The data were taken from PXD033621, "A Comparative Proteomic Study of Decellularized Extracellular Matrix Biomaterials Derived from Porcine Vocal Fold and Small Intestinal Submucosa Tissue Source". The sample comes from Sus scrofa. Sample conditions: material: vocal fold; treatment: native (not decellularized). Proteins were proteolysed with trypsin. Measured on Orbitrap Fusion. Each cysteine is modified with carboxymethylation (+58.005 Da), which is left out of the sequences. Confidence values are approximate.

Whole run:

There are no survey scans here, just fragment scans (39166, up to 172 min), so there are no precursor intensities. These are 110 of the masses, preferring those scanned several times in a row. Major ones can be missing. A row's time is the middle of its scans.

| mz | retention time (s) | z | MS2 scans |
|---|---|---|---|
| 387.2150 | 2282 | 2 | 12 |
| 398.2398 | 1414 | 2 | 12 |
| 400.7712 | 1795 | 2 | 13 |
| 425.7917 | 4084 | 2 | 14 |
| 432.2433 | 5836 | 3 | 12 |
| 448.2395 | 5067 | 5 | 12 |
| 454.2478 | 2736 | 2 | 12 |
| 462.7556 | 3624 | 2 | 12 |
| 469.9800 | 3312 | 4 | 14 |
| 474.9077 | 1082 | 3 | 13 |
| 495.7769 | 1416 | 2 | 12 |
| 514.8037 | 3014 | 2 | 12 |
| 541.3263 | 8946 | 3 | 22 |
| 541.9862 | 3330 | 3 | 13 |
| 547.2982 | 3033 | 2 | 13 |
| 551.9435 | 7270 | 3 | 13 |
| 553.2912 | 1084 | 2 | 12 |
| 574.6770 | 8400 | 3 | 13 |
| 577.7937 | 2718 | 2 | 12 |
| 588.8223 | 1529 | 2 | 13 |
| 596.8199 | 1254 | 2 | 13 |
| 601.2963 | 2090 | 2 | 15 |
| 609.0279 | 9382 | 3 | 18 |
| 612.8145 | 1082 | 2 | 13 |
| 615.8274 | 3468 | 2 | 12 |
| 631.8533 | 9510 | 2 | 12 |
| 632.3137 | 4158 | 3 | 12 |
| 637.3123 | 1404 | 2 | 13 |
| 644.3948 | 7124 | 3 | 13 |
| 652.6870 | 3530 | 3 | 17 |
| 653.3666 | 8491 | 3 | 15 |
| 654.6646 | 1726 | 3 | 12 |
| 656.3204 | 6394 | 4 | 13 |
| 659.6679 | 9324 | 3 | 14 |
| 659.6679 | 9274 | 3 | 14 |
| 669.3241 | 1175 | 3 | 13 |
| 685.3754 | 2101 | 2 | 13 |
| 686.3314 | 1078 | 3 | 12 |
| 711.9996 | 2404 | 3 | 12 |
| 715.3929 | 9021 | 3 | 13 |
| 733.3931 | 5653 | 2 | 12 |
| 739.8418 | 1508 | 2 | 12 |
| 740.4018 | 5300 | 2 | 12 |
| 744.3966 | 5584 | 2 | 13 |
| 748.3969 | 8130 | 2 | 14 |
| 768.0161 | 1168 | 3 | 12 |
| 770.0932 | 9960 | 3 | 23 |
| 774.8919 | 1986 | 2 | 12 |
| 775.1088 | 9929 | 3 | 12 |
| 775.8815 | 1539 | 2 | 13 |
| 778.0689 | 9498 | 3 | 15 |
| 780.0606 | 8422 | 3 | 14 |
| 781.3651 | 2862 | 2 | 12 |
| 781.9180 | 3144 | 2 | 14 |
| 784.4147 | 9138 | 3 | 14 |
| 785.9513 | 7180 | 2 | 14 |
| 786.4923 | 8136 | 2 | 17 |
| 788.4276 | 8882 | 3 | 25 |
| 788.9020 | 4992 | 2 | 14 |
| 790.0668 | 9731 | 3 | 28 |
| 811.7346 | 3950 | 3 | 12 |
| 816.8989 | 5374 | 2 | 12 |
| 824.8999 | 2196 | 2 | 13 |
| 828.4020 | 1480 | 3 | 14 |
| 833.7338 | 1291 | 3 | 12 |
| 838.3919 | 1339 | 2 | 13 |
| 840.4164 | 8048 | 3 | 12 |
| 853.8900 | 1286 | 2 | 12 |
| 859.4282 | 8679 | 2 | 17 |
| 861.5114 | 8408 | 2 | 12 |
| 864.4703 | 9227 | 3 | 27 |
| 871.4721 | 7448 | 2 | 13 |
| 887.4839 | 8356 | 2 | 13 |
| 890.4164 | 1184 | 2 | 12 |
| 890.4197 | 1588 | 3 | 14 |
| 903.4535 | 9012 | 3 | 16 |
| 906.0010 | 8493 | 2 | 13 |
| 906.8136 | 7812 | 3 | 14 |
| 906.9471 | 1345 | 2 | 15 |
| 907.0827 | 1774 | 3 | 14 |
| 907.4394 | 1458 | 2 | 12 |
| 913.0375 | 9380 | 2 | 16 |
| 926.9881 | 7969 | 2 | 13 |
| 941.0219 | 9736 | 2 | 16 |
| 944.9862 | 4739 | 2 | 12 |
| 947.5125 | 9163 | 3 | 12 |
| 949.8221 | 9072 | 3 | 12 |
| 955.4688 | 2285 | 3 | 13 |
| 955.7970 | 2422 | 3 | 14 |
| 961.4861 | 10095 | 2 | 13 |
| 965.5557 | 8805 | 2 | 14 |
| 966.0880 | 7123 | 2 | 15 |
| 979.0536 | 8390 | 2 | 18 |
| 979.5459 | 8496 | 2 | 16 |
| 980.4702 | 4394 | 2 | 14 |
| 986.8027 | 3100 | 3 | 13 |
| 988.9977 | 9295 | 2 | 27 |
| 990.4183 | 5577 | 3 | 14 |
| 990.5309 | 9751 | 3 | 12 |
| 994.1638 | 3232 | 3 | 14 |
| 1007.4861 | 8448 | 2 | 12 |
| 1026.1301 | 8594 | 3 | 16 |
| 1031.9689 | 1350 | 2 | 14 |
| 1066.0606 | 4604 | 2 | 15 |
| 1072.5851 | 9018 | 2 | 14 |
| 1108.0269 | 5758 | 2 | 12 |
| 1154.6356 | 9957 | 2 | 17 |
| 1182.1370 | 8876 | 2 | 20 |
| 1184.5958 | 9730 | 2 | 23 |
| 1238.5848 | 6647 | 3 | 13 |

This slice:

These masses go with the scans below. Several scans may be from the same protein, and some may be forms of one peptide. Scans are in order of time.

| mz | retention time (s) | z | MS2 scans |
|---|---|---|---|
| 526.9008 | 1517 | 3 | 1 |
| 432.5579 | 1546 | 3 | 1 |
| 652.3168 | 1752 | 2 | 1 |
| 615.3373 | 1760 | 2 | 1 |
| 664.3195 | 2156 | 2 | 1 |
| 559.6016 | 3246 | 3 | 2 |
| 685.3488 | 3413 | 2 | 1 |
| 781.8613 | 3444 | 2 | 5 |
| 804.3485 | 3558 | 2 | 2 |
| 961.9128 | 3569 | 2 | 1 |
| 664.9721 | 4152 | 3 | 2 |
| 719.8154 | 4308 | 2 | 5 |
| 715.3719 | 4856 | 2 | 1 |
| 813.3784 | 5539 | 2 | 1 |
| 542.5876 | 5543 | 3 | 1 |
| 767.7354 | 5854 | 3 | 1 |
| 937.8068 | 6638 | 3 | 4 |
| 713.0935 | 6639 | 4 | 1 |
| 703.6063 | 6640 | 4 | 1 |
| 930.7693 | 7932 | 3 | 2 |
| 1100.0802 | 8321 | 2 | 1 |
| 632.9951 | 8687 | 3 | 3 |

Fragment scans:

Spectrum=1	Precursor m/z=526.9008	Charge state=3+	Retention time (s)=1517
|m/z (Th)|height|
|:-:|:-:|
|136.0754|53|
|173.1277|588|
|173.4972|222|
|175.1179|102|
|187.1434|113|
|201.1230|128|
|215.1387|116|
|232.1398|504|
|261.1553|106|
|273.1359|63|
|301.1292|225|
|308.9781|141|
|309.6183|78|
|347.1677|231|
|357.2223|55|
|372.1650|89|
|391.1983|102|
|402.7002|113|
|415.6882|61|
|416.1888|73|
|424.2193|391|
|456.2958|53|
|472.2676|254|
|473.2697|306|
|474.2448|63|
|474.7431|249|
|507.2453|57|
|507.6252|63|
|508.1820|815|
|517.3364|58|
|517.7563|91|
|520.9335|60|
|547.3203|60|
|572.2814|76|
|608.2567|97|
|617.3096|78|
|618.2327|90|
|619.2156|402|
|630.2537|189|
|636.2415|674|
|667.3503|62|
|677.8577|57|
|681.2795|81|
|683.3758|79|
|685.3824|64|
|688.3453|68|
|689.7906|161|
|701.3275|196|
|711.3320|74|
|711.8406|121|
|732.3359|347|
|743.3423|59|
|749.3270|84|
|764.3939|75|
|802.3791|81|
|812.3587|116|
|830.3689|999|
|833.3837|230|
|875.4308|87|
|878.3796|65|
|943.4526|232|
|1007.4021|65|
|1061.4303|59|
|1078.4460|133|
Assignment: TVYHAEEIQCN(+0.98)GR
Posterior probability: 99%
From: Cysteine and glycine rich protein 3 (CSRP3, F6Q6A7)
Fragment ions: b7 (830.3689); y4 (508.1820); y5 (636.2415); a2 (173.1277); y2 (232.1398); y5-NH3 (619.2156); b8 (943.4526); y3 (347.1677); YH internal (301.1292); b6 (701.3275); y11 2+ (689.7906); y9 (1078.4460); b2 (201.1230); b7-H2O (812.3587); y1 (175.1179); y10 2+ (608.2567); YHA internal (372.1650); y6 (749.3270); y11-NH3 2+ (681.2795); a7 (802.3791); b5 (572.2814); y7 (878.3796); y8 (1007.4021); YH-CO internal (273.1359); b7 2+ (415.6882); y9-NH3 (1061.4303); Imm-Y (136.0754)

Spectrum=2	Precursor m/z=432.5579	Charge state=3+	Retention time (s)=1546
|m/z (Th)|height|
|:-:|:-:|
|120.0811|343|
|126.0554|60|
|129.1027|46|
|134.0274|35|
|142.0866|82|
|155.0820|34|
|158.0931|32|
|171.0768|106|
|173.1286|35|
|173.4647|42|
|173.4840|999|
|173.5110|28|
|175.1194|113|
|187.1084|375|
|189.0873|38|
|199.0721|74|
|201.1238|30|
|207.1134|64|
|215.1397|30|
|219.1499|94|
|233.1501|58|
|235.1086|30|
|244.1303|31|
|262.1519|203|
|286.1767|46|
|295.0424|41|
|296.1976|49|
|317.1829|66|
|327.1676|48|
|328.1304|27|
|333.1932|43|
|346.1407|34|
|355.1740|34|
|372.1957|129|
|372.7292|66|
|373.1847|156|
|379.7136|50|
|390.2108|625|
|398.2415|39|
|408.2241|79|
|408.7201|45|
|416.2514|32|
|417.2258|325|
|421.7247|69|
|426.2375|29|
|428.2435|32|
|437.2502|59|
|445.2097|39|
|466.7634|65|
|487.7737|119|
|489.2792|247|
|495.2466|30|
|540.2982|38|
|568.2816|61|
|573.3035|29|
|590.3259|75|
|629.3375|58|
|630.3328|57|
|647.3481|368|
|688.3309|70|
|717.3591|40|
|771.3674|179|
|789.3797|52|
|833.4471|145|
Assignment: none found

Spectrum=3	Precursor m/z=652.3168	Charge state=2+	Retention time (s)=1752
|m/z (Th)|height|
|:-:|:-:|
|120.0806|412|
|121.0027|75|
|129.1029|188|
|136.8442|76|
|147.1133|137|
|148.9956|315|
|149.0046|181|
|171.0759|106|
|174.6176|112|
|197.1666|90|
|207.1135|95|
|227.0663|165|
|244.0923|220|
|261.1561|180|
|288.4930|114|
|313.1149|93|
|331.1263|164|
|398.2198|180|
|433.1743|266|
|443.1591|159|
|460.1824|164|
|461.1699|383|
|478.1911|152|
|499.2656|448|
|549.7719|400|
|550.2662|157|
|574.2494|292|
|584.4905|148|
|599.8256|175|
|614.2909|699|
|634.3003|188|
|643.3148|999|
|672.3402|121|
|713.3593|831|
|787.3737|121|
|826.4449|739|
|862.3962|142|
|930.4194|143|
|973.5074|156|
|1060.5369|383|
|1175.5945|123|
Assignment: QDSFLVDTHNK
Posterior probability: 99%
From: a variant or close relative of Calcium-activated chloride channel regulator 1 (CLCA1, Q9TUB5)
Fragment ions: prec-H2O 2+ (643.3148); y6 (713.3593); y7 (826.4449); y5 (614.2909); y4 (499.2656); Imm-F (120.0806); y9 (1060.5369); b4-NH3 (461.1699); b5-NH3 (574.2494); b2 (244.0923); y1-H2O (129.1029); y2 (261.1561); y3 (398.2198); b2-NH3 (227.0663); b3 (331.1263); b4-H2O (460.1824); y8 (973.5074); b4 (478.1911); y1 (147.1133); b6-H2O (672.3402); b7-H2O (787.3737); b3-H2O (313.1149)

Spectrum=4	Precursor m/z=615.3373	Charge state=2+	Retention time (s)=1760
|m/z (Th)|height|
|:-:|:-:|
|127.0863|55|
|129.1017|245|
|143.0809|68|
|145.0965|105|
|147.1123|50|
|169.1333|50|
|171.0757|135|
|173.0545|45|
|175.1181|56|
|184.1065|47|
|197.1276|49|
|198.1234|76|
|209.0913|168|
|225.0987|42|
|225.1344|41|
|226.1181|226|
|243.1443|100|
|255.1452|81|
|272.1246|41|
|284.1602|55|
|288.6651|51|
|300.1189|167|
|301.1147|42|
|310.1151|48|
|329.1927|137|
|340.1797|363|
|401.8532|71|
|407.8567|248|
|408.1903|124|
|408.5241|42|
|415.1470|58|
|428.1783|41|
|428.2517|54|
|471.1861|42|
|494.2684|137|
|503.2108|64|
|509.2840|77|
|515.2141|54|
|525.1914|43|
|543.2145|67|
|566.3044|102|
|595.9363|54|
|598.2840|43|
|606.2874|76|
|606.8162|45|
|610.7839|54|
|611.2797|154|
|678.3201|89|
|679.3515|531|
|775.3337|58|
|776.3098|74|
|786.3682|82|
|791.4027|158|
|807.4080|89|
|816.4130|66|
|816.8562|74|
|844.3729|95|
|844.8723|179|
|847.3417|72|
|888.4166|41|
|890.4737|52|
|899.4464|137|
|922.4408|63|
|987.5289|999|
Assignment: NKPVICSAAIR
Posterior probability: 99%
From: a variant or close relative of Calcium-activated chloride channel regulator 1 (CLCA1, Q9TUB5)
Fragment ions: y9 (987.5289); b2-NH3 (226.1181); y7 (791.4027); y9 2+ (494.2684); b2 (243.1443); y6 (678.3201); y1 (175.1181); y8 (890.4737); prec-NH3 2+ (606.8162); b2-H2O (225.1344)

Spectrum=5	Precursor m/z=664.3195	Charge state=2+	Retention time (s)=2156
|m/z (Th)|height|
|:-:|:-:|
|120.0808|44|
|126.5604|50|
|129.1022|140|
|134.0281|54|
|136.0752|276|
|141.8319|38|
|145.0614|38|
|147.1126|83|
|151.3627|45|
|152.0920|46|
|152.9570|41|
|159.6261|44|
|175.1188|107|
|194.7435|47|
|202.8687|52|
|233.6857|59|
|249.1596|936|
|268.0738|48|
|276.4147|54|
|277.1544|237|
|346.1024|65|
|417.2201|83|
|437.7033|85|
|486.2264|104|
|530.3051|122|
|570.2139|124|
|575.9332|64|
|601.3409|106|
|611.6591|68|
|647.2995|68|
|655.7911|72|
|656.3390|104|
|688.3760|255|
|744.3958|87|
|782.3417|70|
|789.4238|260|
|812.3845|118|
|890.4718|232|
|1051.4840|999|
Assignment: YICTTSAIQNR
Posterior probability: 99%
From: ATP-citrate synthase (ACLY, A0A8D1NP22)
Fragment ions: y9 (1051.4840); a2 (249.1596); Imm-Y (136.0752); y7 (789.4238); y6 (688.3760); b2 (277.1544); y8 (890.4718); y4 (530.3051); y1 (175.1188); y5 (601.3409); y3 (417.2201)

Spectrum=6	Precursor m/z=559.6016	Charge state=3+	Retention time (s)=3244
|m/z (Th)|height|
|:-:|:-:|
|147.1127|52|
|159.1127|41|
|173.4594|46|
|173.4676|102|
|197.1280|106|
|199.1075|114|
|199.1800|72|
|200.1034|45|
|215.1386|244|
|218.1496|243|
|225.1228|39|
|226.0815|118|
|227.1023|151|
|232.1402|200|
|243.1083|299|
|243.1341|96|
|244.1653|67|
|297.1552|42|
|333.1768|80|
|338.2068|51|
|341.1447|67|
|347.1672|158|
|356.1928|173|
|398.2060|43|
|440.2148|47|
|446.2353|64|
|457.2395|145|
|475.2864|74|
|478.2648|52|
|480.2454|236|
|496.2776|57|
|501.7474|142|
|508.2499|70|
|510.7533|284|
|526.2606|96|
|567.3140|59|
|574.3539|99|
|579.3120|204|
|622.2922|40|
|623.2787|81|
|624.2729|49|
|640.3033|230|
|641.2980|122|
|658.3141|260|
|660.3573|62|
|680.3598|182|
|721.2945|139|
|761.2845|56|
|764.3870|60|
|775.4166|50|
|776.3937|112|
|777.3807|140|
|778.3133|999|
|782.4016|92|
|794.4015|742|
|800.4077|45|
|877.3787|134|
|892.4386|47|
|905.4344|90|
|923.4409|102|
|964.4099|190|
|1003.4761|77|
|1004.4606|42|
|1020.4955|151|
Assignment: EILGTAQSVGCNVDGR
Posterior probability: 99%
From: Large ribosomal subunit protein uL11 (A0A8D0YC68)
Fragment ions: y7 (778.3133); a2 (215.1386); y2 (232.1402); y9 (964.4099); y3 (347.1672); y6 (721.2945); y8 (877.3787); b2 (243.1341); b8-H2O (782.4016); y4 (446.2353); b6-H2O (567.3140); b5-H2O (496.2776); y7-NH3 (761.2845); b3-H2O (338.2068); y12-NH3 2+ (624.2729); b8 (800.4077); b2-H2O (225.1228)

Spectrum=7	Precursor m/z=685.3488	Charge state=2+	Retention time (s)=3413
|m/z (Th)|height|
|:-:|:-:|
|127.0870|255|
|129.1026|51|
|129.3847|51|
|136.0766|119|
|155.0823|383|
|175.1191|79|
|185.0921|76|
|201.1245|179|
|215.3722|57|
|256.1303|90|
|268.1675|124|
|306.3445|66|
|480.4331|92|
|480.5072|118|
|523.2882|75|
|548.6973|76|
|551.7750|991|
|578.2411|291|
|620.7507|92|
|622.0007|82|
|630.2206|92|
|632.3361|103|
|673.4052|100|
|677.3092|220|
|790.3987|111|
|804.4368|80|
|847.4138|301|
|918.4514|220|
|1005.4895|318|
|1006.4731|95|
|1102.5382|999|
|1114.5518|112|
Assignment: GPLPSAGLVGCGQR
Posterior probability: 99%
From: Coagulation factor XII (F12, O97507)
Fragment ions: y11 (1102.5382); y11 2+ (551.7750); b2 (155.0823); y10 (1005.4895); y8 (847.4138); y5 (578.2411); a2 (127.0870); y6 (677.3092); y9 (918.4514); b3 (268.1675); y7 (790.3987); PSA internal (256.1303); y1 (175.1191); PS internal (185.0921); b6 (523.2882)

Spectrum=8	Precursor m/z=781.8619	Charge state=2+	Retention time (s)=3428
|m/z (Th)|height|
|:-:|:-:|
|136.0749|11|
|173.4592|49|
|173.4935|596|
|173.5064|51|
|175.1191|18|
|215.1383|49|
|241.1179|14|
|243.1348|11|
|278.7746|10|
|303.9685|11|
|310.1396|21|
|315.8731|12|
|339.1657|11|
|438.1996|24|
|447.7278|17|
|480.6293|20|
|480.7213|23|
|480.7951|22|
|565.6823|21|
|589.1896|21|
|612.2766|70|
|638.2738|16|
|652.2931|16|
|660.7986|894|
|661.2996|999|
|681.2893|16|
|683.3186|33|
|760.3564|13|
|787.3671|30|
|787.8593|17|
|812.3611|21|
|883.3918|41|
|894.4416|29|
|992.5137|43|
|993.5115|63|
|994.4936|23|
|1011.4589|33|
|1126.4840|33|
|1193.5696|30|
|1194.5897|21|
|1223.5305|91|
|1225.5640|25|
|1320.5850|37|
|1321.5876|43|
Assignment: ELPPDQAEYCIAR
Posterior probability: 99%
From: Alpha-actinin-4 isoform 1 (A0A481CHK3)
Fragment ions: y11 2+ isotope (661.2996); y11 2+ (660.7986); y10 (1223.5305); y10 2+ (612.2766); a2 (215.1383); y11 isotope (1321.5876); y7 (883.3918); y11 (1320.5850); y9 (1126.4840); y5 (683.3186); y8 (1011.4589); PPDQ internal (438.1996); PPD internal (310.1396); y6 (812.3611); y1 (175.1191); PPDQAE internal (638.2738); y11-NH3 2+ (652.2931); Imm-Y (136.0749); b2 (243.1348)

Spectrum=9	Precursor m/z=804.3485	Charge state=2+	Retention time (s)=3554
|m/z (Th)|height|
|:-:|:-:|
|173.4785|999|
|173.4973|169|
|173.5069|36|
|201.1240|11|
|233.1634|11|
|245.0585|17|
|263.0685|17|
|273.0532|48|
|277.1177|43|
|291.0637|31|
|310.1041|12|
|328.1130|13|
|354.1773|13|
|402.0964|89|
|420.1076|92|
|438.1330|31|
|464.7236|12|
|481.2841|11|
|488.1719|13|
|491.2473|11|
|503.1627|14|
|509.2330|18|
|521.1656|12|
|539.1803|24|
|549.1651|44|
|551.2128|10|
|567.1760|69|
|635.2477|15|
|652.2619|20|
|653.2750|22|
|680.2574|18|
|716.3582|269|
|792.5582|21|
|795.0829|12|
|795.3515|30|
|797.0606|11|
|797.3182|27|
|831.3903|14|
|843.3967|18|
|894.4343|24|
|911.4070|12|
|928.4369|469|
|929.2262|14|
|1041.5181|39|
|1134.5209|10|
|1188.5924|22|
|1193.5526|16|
Assignment: ECEFIPDPQQSEK
Posterior probability: 99%
From: Calcium-activated chloride channel regulator 1 (CLCA1, Q9TUB5)
Fragment ions: y8 (928.4369); y6 (716.3582); b3 (420.1076); b3-H2O (402.0964); b4 (567.1760); b2-H2O (273.0532); b4-H2O (549.1651); EF internal (277.1177); y9 (1041.5181); b2 (291.0637); CEF internal (438.1330); prec-H2O 2+ (795.3515); a4 (539.1803); y10 (1188.5924); a5 (652.2619); b5 (680.2574); a2 (263.0685); y7 (831.3903); PQQ internal (354.1773); y8 2+ (464.7236); y8-NH3 (911.4070); y4 (491.2473)

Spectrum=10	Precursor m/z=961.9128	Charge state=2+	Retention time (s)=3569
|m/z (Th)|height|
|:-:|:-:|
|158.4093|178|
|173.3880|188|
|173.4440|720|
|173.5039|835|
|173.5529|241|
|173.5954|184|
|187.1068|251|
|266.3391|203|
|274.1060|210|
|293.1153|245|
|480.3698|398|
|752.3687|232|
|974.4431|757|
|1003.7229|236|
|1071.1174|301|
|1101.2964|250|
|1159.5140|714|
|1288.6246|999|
Assignment: DVSADFEGQGPECAQGVR
Posterior probability: 60%
From: Dipeptidyl peptidase 2 (DPP7, A0A286ZJD8), if the peptide is right
Fragment ions: y9 (974.4431); y11 (1159.5140); a2 (187.1068)

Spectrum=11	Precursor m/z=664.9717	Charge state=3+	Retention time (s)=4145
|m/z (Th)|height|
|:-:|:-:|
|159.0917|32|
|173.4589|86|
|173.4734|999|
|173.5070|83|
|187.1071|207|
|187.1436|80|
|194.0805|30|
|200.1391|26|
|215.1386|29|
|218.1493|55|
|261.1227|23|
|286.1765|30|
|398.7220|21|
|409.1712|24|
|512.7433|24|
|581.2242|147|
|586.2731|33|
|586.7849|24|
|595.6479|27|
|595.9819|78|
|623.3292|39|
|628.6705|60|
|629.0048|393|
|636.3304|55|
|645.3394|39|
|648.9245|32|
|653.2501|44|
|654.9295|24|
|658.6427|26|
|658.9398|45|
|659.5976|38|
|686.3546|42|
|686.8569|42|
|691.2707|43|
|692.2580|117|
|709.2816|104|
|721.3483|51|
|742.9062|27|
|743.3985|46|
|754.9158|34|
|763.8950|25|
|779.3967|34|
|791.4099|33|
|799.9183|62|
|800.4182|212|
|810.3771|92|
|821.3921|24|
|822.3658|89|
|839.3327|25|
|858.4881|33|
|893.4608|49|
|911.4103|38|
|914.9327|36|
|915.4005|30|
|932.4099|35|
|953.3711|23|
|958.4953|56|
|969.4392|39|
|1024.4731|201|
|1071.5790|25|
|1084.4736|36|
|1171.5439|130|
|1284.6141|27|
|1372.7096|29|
Assignment: YYRPTEVDFLQGDCTK
Posterior probability: 90%
From: GDP-mannose 4,6 dehydratase (GMDS, A0A8D1E2F4)
Fragment ions: b8 (1024.4731); y5 (581.2242); b9 (1171.5439); y6-NH3 (692.2580); y6 (709.2816); b6 (810.3771); y7 (822.3658); y6-H2O (691.2707); y8 (969.4392); y9 (1084.4736); b9 2+ (586.2731); b15-NH3 2+ (915.4005); b10 (1284.6141); b8 2+ (512.7433); y3 (409.1712)

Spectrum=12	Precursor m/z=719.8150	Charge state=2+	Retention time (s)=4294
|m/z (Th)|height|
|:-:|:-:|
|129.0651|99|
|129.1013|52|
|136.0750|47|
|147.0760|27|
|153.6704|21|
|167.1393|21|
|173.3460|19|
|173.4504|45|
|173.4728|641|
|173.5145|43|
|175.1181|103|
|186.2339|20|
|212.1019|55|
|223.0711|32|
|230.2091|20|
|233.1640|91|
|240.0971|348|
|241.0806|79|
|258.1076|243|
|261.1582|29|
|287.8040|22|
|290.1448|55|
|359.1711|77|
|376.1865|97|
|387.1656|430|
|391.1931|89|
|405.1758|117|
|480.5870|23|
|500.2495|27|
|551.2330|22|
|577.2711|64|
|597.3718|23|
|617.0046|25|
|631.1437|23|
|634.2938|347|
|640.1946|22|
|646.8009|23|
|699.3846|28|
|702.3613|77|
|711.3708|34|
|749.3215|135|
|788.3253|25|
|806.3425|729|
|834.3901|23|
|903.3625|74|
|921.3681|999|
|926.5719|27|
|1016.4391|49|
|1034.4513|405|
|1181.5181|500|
Assignment: EQFLDGDGWTDR
Posterior probability: 99%
From: Calreticulin (CALR, P28491)
Fragment ions: y8 (921.3681); y7 (806.3425); y10 (1181.5181); b3-H2O (387.1656); y9 (1034.4513); b2-H2O (240.0971); y5 (634.2938); b2 (258.1076); y6 (749.3215); b3 (405.1758); y1 (175.1181); FLD internal (376.1865); FL-CO internal (233.1640); y3 (391.1931); b2-NH3 (241.0806); y8-H2O (903.3625); y4 (577.2711); y2 (290.1448); y9-H2O (1016.4391); FL internal (261.1582); b4-H2O (500.2495)

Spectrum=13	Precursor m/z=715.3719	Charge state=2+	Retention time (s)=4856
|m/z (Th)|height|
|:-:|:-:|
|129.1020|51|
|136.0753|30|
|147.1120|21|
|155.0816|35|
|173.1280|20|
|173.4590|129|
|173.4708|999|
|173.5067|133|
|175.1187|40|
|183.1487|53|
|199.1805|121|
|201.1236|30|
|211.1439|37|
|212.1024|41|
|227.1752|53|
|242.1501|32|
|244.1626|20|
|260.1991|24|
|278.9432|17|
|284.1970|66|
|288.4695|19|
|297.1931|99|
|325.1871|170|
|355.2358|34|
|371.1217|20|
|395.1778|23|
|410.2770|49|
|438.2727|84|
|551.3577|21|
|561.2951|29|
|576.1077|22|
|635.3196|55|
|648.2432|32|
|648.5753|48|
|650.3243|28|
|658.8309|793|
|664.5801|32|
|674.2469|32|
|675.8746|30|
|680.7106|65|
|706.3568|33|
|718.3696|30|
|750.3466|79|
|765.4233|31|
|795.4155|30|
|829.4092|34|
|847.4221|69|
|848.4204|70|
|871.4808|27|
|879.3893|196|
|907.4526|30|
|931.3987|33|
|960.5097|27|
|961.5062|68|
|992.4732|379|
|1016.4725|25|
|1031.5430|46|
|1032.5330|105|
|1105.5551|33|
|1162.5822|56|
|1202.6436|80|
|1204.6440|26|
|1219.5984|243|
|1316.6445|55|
Assignment: IPGGIIEDSCVLR
Posterior probability: 99%
From: T-complex protein 1 subunit gamma (CCT3, A0A8D1CRG2)
Fragment ions: y12 2+ (658.8309); y8 (992.4732); y11 (1219.5984); y7 (879.3893); b4 (325.1871); II-CO internal (199.1805); a4 (297.1931); b5 (438.2727); y6 (750.3466); GII internal (284.1970); y10 (1162.5822); y12 (1316.6445); y5 (635.3196); II internal (227.1752); a2 (183.1487); a5 (410.2770); PGG internal (212.1024); y1 (175.1187); b2 (211.1439); PG internal (155.0816); y9 (1105.5551); prec-H2O 2+ (706.3568); b8 (795.4155); y12-NH3 2+ (650.3243); b6 (551.3577)

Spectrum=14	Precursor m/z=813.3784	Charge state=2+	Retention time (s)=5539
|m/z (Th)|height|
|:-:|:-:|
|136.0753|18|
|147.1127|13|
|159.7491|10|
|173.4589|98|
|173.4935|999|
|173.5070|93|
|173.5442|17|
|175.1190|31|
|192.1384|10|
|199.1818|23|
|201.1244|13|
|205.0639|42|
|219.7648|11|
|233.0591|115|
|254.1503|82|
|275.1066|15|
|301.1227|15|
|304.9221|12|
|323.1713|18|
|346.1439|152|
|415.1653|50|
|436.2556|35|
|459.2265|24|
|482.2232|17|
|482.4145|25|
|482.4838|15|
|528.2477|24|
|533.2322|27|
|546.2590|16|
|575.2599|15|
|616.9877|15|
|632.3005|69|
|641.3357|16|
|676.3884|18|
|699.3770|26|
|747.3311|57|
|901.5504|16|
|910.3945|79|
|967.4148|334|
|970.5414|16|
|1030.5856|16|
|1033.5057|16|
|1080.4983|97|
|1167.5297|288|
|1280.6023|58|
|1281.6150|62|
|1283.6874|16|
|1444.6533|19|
Assignment: ACLISLGYDVENDR
Posterior probability: 99%
From: Alpha-actinin-4 isoform 1 (A0A481CHK3)
Fragment ions: y8 (967.4148); y10 (1167.5297); b3 (346.1439); b2 (233.0591); y9 (1080.4983); y7 (910.3945); y5 (632.3005); y11 isotope (1281.6150); y11 (1280.6023); y6 (747.3311); a2 (205.0639); y1 (175.1190); y4 (533.2322); b4 (459.2265); b5-H2O (528.2477); Imm-Y (136.0753); b5 (546.2590); b6-H2O (641.3357); y10-H2O 2+ (575.2599); CL internal (275.1066); IS internal (201.1244)

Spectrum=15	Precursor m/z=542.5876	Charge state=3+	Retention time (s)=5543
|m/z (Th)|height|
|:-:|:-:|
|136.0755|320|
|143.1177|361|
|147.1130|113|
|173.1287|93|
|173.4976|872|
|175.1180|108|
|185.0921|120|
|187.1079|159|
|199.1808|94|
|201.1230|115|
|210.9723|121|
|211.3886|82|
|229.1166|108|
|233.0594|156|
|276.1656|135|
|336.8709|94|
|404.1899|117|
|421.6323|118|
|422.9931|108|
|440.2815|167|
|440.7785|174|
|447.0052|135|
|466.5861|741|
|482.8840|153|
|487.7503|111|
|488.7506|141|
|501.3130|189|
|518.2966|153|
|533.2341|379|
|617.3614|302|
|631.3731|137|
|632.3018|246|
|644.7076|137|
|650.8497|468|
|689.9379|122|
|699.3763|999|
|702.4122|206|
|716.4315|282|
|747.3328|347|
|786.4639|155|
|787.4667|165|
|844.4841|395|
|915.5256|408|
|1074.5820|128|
Same neutral mass as scan 14, at another charge and at about the same time. The peaks in common include scan 14's b2, y1, y4, y5 and y6.
Assignment: ACLISLGYDVENDR
Posterior probability: 90%
From: Alpha-actinin-4 isoform 1 (A0A481CHK3)
Fragment ions: y4 (533.2341); y6 (747.3328); Imm-Y (136.0755); y5 (632.3018); b2 (233.0594); y3 (404.1899); y1 (175.1180)

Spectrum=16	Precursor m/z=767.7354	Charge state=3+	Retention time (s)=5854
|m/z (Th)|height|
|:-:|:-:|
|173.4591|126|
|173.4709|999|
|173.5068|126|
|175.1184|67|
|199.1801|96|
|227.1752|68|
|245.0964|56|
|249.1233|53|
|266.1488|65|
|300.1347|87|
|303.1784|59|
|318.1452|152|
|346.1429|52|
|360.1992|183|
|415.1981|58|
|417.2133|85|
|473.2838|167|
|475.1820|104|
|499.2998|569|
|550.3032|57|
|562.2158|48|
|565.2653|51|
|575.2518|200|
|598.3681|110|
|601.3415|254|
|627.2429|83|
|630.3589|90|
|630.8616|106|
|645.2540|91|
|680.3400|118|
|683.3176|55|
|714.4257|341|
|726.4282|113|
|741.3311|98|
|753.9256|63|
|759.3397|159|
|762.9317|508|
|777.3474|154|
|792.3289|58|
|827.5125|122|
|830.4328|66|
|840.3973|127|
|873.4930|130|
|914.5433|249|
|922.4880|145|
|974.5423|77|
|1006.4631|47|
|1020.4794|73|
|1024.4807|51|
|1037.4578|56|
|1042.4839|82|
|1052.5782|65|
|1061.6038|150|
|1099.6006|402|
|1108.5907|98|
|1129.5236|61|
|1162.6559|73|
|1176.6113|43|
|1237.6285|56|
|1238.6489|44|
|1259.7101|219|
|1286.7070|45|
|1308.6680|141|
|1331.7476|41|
Assignment: TTPM(+15.99)TTQPPAPTFSLLQIGQR
Posterior probability: 99%
From: Calcium-activated chloride channel regulator 1 (CLCA1, Q9TUB5)
Fragment ions: y14 2+ (762.9317); y6 (714.4257); y5 (601.3415); y8 (914.5433); y11 (1259.7101); PM(+15.99)TTQ internal (575.2518); y3 (360.1992); y4 (473.2838); b7-H2O (759.3397); b7 (777.3474); y9 (1061.6038); y7 (827.5125); y11 2+ isotope (630.8616); y11 2+ (630.3589); APTF internal (417.2133); b10 (1042.4839); y10 (1162.6559); y1 (175.1184); PPA internal (266.1488); y14-H2O 2+ (753.9256); y2 (303.1784); TPM(+15.99) internal (346.1429); b10-H2O (1024.4807)

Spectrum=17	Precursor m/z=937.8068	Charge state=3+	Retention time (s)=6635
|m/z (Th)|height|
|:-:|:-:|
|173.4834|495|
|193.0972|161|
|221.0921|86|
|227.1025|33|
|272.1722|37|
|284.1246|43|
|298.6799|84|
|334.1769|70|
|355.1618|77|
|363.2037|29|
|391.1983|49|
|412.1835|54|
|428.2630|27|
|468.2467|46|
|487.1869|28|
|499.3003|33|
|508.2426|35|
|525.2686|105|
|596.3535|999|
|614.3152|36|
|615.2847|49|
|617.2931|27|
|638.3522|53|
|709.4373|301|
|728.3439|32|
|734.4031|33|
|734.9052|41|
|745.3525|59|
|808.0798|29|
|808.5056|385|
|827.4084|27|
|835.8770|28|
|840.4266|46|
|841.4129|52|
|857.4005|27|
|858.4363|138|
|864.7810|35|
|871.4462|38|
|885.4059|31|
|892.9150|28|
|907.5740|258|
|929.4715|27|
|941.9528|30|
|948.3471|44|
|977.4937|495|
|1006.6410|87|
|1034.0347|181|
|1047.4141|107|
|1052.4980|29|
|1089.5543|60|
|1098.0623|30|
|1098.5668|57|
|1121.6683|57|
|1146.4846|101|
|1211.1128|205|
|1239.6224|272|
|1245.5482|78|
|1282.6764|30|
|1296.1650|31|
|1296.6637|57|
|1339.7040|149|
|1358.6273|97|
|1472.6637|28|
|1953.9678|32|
Assignment: GYLGPEQLPDCLKGCDVVVIPAGVPR
Posterior probability: 99%
From: Malate dehydrogenase, mitochondrial (MDH2, P00346)
Fragment ions: y6 (596.3535); y18 2+ (977.4937); y8 (808.5056); y7 (709.4373); y23 2+ (1239.6224); y9 (907.5740); y22 2+ (1211.1128); y19 2+ (1034.0347); a2 (193.0972); y13 (1339.7040); b8 (858.4363); y10 (1006.6410); b2 (221.0921); y6 2+ (298.6799); PEQ internal (355.1618); b3 (334.1769); y20-NH3 2+ (1089.5543); b7 (745.3525); y20 2+ isotope (1098.5668); y11 (1121.6683); y24 2+ isotope (1296.6637); GPEQ internal (412.1835); b8-NH3 (841.4129); b4 (391.1983); PDCLK internal (615.2847); PEQL internal (468.2467); b8-H2O (840.4266); GPE internal (284.1246); y14 2+ isotope (734.9052); y16 2+ (871.4462); y2 (272.1722); y14 2+ (734.4031); y5 (499.3003); PE internal (227.1025); b13-NH3 2+ (728.3439); y18 (1953.9678); y24 2+ (1296.1650); y20 2+ (1098.0623); y12 (1282.6764); b10-H2O (1052.4980); a4 (363.2037); LPDC internal (487.1869); y4 (428.2630); b6 (617.2931)

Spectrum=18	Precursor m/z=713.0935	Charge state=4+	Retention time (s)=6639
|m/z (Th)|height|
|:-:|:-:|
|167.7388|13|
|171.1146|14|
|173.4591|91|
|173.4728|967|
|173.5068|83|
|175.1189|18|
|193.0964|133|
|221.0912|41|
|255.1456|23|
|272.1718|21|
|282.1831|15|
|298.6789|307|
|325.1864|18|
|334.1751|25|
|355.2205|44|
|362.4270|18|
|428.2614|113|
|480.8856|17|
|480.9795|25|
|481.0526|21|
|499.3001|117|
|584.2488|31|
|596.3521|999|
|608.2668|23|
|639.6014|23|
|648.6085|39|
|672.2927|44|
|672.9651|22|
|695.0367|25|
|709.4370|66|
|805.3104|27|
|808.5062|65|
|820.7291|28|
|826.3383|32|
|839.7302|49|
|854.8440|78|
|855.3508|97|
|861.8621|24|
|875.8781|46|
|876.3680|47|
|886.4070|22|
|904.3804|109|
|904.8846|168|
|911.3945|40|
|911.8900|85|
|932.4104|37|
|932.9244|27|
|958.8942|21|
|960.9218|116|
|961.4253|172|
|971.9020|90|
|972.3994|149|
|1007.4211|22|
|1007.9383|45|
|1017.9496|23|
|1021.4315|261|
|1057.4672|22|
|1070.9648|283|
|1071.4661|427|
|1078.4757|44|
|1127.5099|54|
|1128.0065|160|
Assignment: GYLGPEQLPDCLKGCDVVVIPAGVPR and a calcium ion in place of two protons (+37.947 Da), position not fixed by the fragments
Posterior probability: 40%
From: Malate dehydrogenase, mitochondrial (MDH2, P00346), if the peptide is right
Fragment ions: y6 (596.3521); b19 2+ isotope (1071.4661); y6 2+ (298.6789); b19 2+ (1070.9648); b18 2+ (1021.4315); b17 2+ isotope (972.3994); a2 (193.0964); y5 (499.3001); y4 (428.2614); b17 2+ (971.9020); y7 (709.4370); y8 (808.5062); b20 2+ (1127.5099); y7 2+ (355.2205); b2 (221.0912); b3 (334.1751); y2-NH3 (255.1456); y2 (272.1718); y1 (175.1189); PAGV internal (325.1864); IPA internal (282.1831); LG internal (171.1146)

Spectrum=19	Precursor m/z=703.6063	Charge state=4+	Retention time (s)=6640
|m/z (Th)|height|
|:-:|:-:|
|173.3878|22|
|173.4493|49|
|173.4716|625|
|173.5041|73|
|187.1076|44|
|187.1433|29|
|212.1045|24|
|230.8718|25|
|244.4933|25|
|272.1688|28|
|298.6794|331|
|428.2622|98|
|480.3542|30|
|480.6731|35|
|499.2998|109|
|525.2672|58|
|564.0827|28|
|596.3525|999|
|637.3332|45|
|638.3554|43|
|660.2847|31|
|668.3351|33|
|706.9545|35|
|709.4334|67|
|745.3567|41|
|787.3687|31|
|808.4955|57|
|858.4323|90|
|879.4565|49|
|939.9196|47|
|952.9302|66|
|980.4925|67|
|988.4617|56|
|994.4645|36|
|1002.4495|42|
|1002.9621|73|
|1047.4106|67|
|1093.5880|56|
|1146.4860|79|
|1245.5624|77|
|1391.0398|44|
The same neutral mass as scan 17, in a different charge state and at about the same time. The peaks in common include that scan's b8, y2, y4, y5, y6, y6 2+, y7 and y8.
Assignment: GYLGPEQLPDCLKGCDVVVIPAGVPR
Posterior probability: 90%
From: Malate dehydrogenase, mitochondrial (MDH2, P00346)
Fragment ions: y6 (596.3525); y6 2+ (298.6794); y5 (499.2998); y4 (428.2622); b8 (858.4323); y7 (709.4334); b17 2+ (952.9302); y8 (808.4955); b18 2+ (1002.4495); b7 (745.3567); y2 (272.1688)

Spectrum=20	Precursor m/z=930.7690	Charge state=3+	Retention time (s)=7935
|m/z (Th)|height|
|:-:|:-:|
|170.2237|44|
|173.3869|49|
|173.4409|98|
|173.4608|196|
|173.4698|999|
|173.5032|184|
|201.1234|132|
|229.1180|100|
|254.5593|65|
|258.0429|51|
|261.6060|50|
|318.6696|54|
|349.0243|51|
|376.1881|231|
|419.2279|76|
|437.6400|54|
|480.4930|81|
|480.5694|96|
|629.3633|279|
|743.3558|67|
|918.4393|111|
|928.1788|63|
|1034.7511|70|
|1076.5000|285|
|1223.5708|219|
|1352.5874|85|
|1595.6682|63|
Assignment: DLFLQGAYDTVSQEFGTCQPLSGQK
Posterior probability: 90%
From: Dipeptidyl peptidase 2 (DPP7, A0A286ZJD8)
Fragment ions: y10 (1076.5000); y6 (629.3633); b3 (376.1881); b11 (1223.5708); a2 (201.1234); y8 (918.4393); b2 (229.1180); y4 (419.2279)

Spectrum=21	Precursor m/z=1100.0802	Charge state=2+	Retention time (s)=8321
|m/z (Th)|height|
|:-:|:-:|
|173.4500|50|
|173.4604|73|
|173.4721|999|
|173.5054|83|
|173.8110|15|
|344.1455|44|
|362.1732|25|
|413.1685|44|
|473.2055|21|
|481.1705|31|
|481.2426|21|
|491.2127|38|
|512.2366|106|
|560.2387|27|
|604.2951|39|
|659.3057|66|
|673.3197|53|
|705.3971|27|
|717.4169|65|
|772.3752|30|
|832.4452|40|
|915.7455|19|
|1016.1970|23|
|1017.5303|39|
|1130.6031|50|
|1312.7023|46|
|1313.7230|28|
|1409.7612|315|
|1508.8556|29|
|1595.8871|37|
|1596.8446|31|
Assignment: no peptide assigned

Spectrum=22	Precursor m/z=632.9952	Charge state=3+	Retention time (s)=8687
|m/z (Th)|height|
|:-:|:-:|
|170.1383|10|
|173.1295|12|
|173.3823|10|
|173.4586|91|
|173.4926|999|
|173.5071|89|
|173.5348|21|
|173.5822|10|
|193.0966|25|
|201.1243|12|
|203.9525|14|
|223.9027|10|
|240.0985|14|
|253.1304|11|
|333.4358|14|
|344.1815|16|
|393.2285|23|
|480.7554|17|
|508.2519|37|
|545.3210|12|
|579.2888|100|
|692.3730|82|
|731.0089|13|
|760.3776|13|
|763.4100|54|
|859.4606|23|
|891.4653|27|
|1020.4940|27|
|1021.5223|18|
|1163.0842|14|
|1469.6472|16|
Assignment: GYTELLTVEQALADFAR
Posterior probability: 90%
From: Dipeptidyl peptidase 2 (DPP7, A0A286ZJD8)
Fragment ions: y5 (579.2888); y6 (692.3730); y7 (763.4100); y4 (508.2519); y8 (891.4653); a2 (193.0966); y3 (393.2285); b8-H2O (859.4606); TEL internal (344.1815)

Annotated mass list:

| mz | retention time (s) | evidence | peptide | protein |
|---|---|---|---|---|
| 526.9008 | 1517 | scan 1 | TVYHAEEIQCN(+0.98)GR | CSRP3 |
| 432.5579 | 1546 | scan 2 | unknown | - |
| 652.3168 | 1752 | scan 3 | QDSFLVDTHNK | a variant or close relative of CLCA1 |
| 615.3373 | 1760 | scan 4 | NKPVICSAAIR | a variant or close relative of CLCA1 |
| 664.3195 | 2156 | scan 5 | YICTTSAIQNR | ACLY |
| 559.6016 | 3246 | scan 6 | EILGTAQSVGCNVDGR | Large ribosomal subunit protein uL11 (A0A8D0YC68) |
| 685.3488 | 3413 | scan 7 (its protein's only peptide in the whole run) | GPLPSAGLVGCGQR | F12 (rests on one peptide) |
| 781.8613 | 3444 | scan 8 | ELPPDQAEYCIAR | Alpha-actinin-4 isoform 1 (A0A481CHK3) |
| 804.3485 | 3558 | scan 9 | ECEFIPDPQQSEK | CLCA1 |
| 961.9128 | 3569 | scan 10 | DVSADFEGQGPECAQGVR (uncertain) | DPP7, if the peptide is right |
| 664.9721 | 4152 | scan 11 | YYRPTEVDFLQGDCTK | GMDS |
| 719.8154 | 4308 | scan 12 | EQFLDGDGWTDR | CALR |
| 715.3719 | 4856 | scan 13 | IPGGIIEDSCVLR | CCT3 |
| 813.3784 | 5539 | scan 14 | ACLISLGYDVENDR | Alpha-actinin-4 isoform 1 (A0A481CHK3) |
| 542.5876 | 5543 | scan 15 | ACLISLGYDVENDR | Alpha-actinin-4 isoform 1 (A0A481CHK3) |
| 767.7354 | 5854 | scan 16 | TTPM(+15.99)TTQPPAPTFSLLQIGQR | CLCA1 |
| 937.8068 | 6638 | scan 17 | GYLGPEQLPDCLKGCDVVVIPAGVPR | MDH2 |
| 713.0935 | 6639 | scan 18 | GYLGPEQLPDCLKGCDVVVIPAGVPR with a calcium ion in place of two protons (+37.947 Da); the site is not settled (only a guess) | MDH2, if the peptide is right |
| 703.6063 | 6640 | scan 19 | GYLGPEQLPDCLKGCDVVVIPAGVPR | MDH2 |
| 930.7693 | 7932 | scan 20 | DLFLQGAYDTVSQEFGTCQPLSGQK | DPP7 |
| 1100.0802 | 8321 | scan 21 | unknown | - |
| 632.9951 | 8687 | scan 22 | GYTELLTVEQALADFAR | DPP7 |

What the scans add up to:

- Scans 3, 4, 9 and 16: 4 peptides of Calcium-activated chloride channel regulator 1 (CLCA1, Q9TUB5) or of its close relatives.
- Scans 8, 14 and 15: 2 peptides of Alpha-actinin-4 isoform 1 (A0A481CHK3). These scans cover residues 773-786 and 851-863 of its 892 residues.
- Scans 20 and 22: 2 peptides of Dipeptidyl peptidase 2 (DPP7, A0A286ZJD8). These scans cover residues 210-226 and 315-339 of its 578 residues. Scan 10 may belong here too.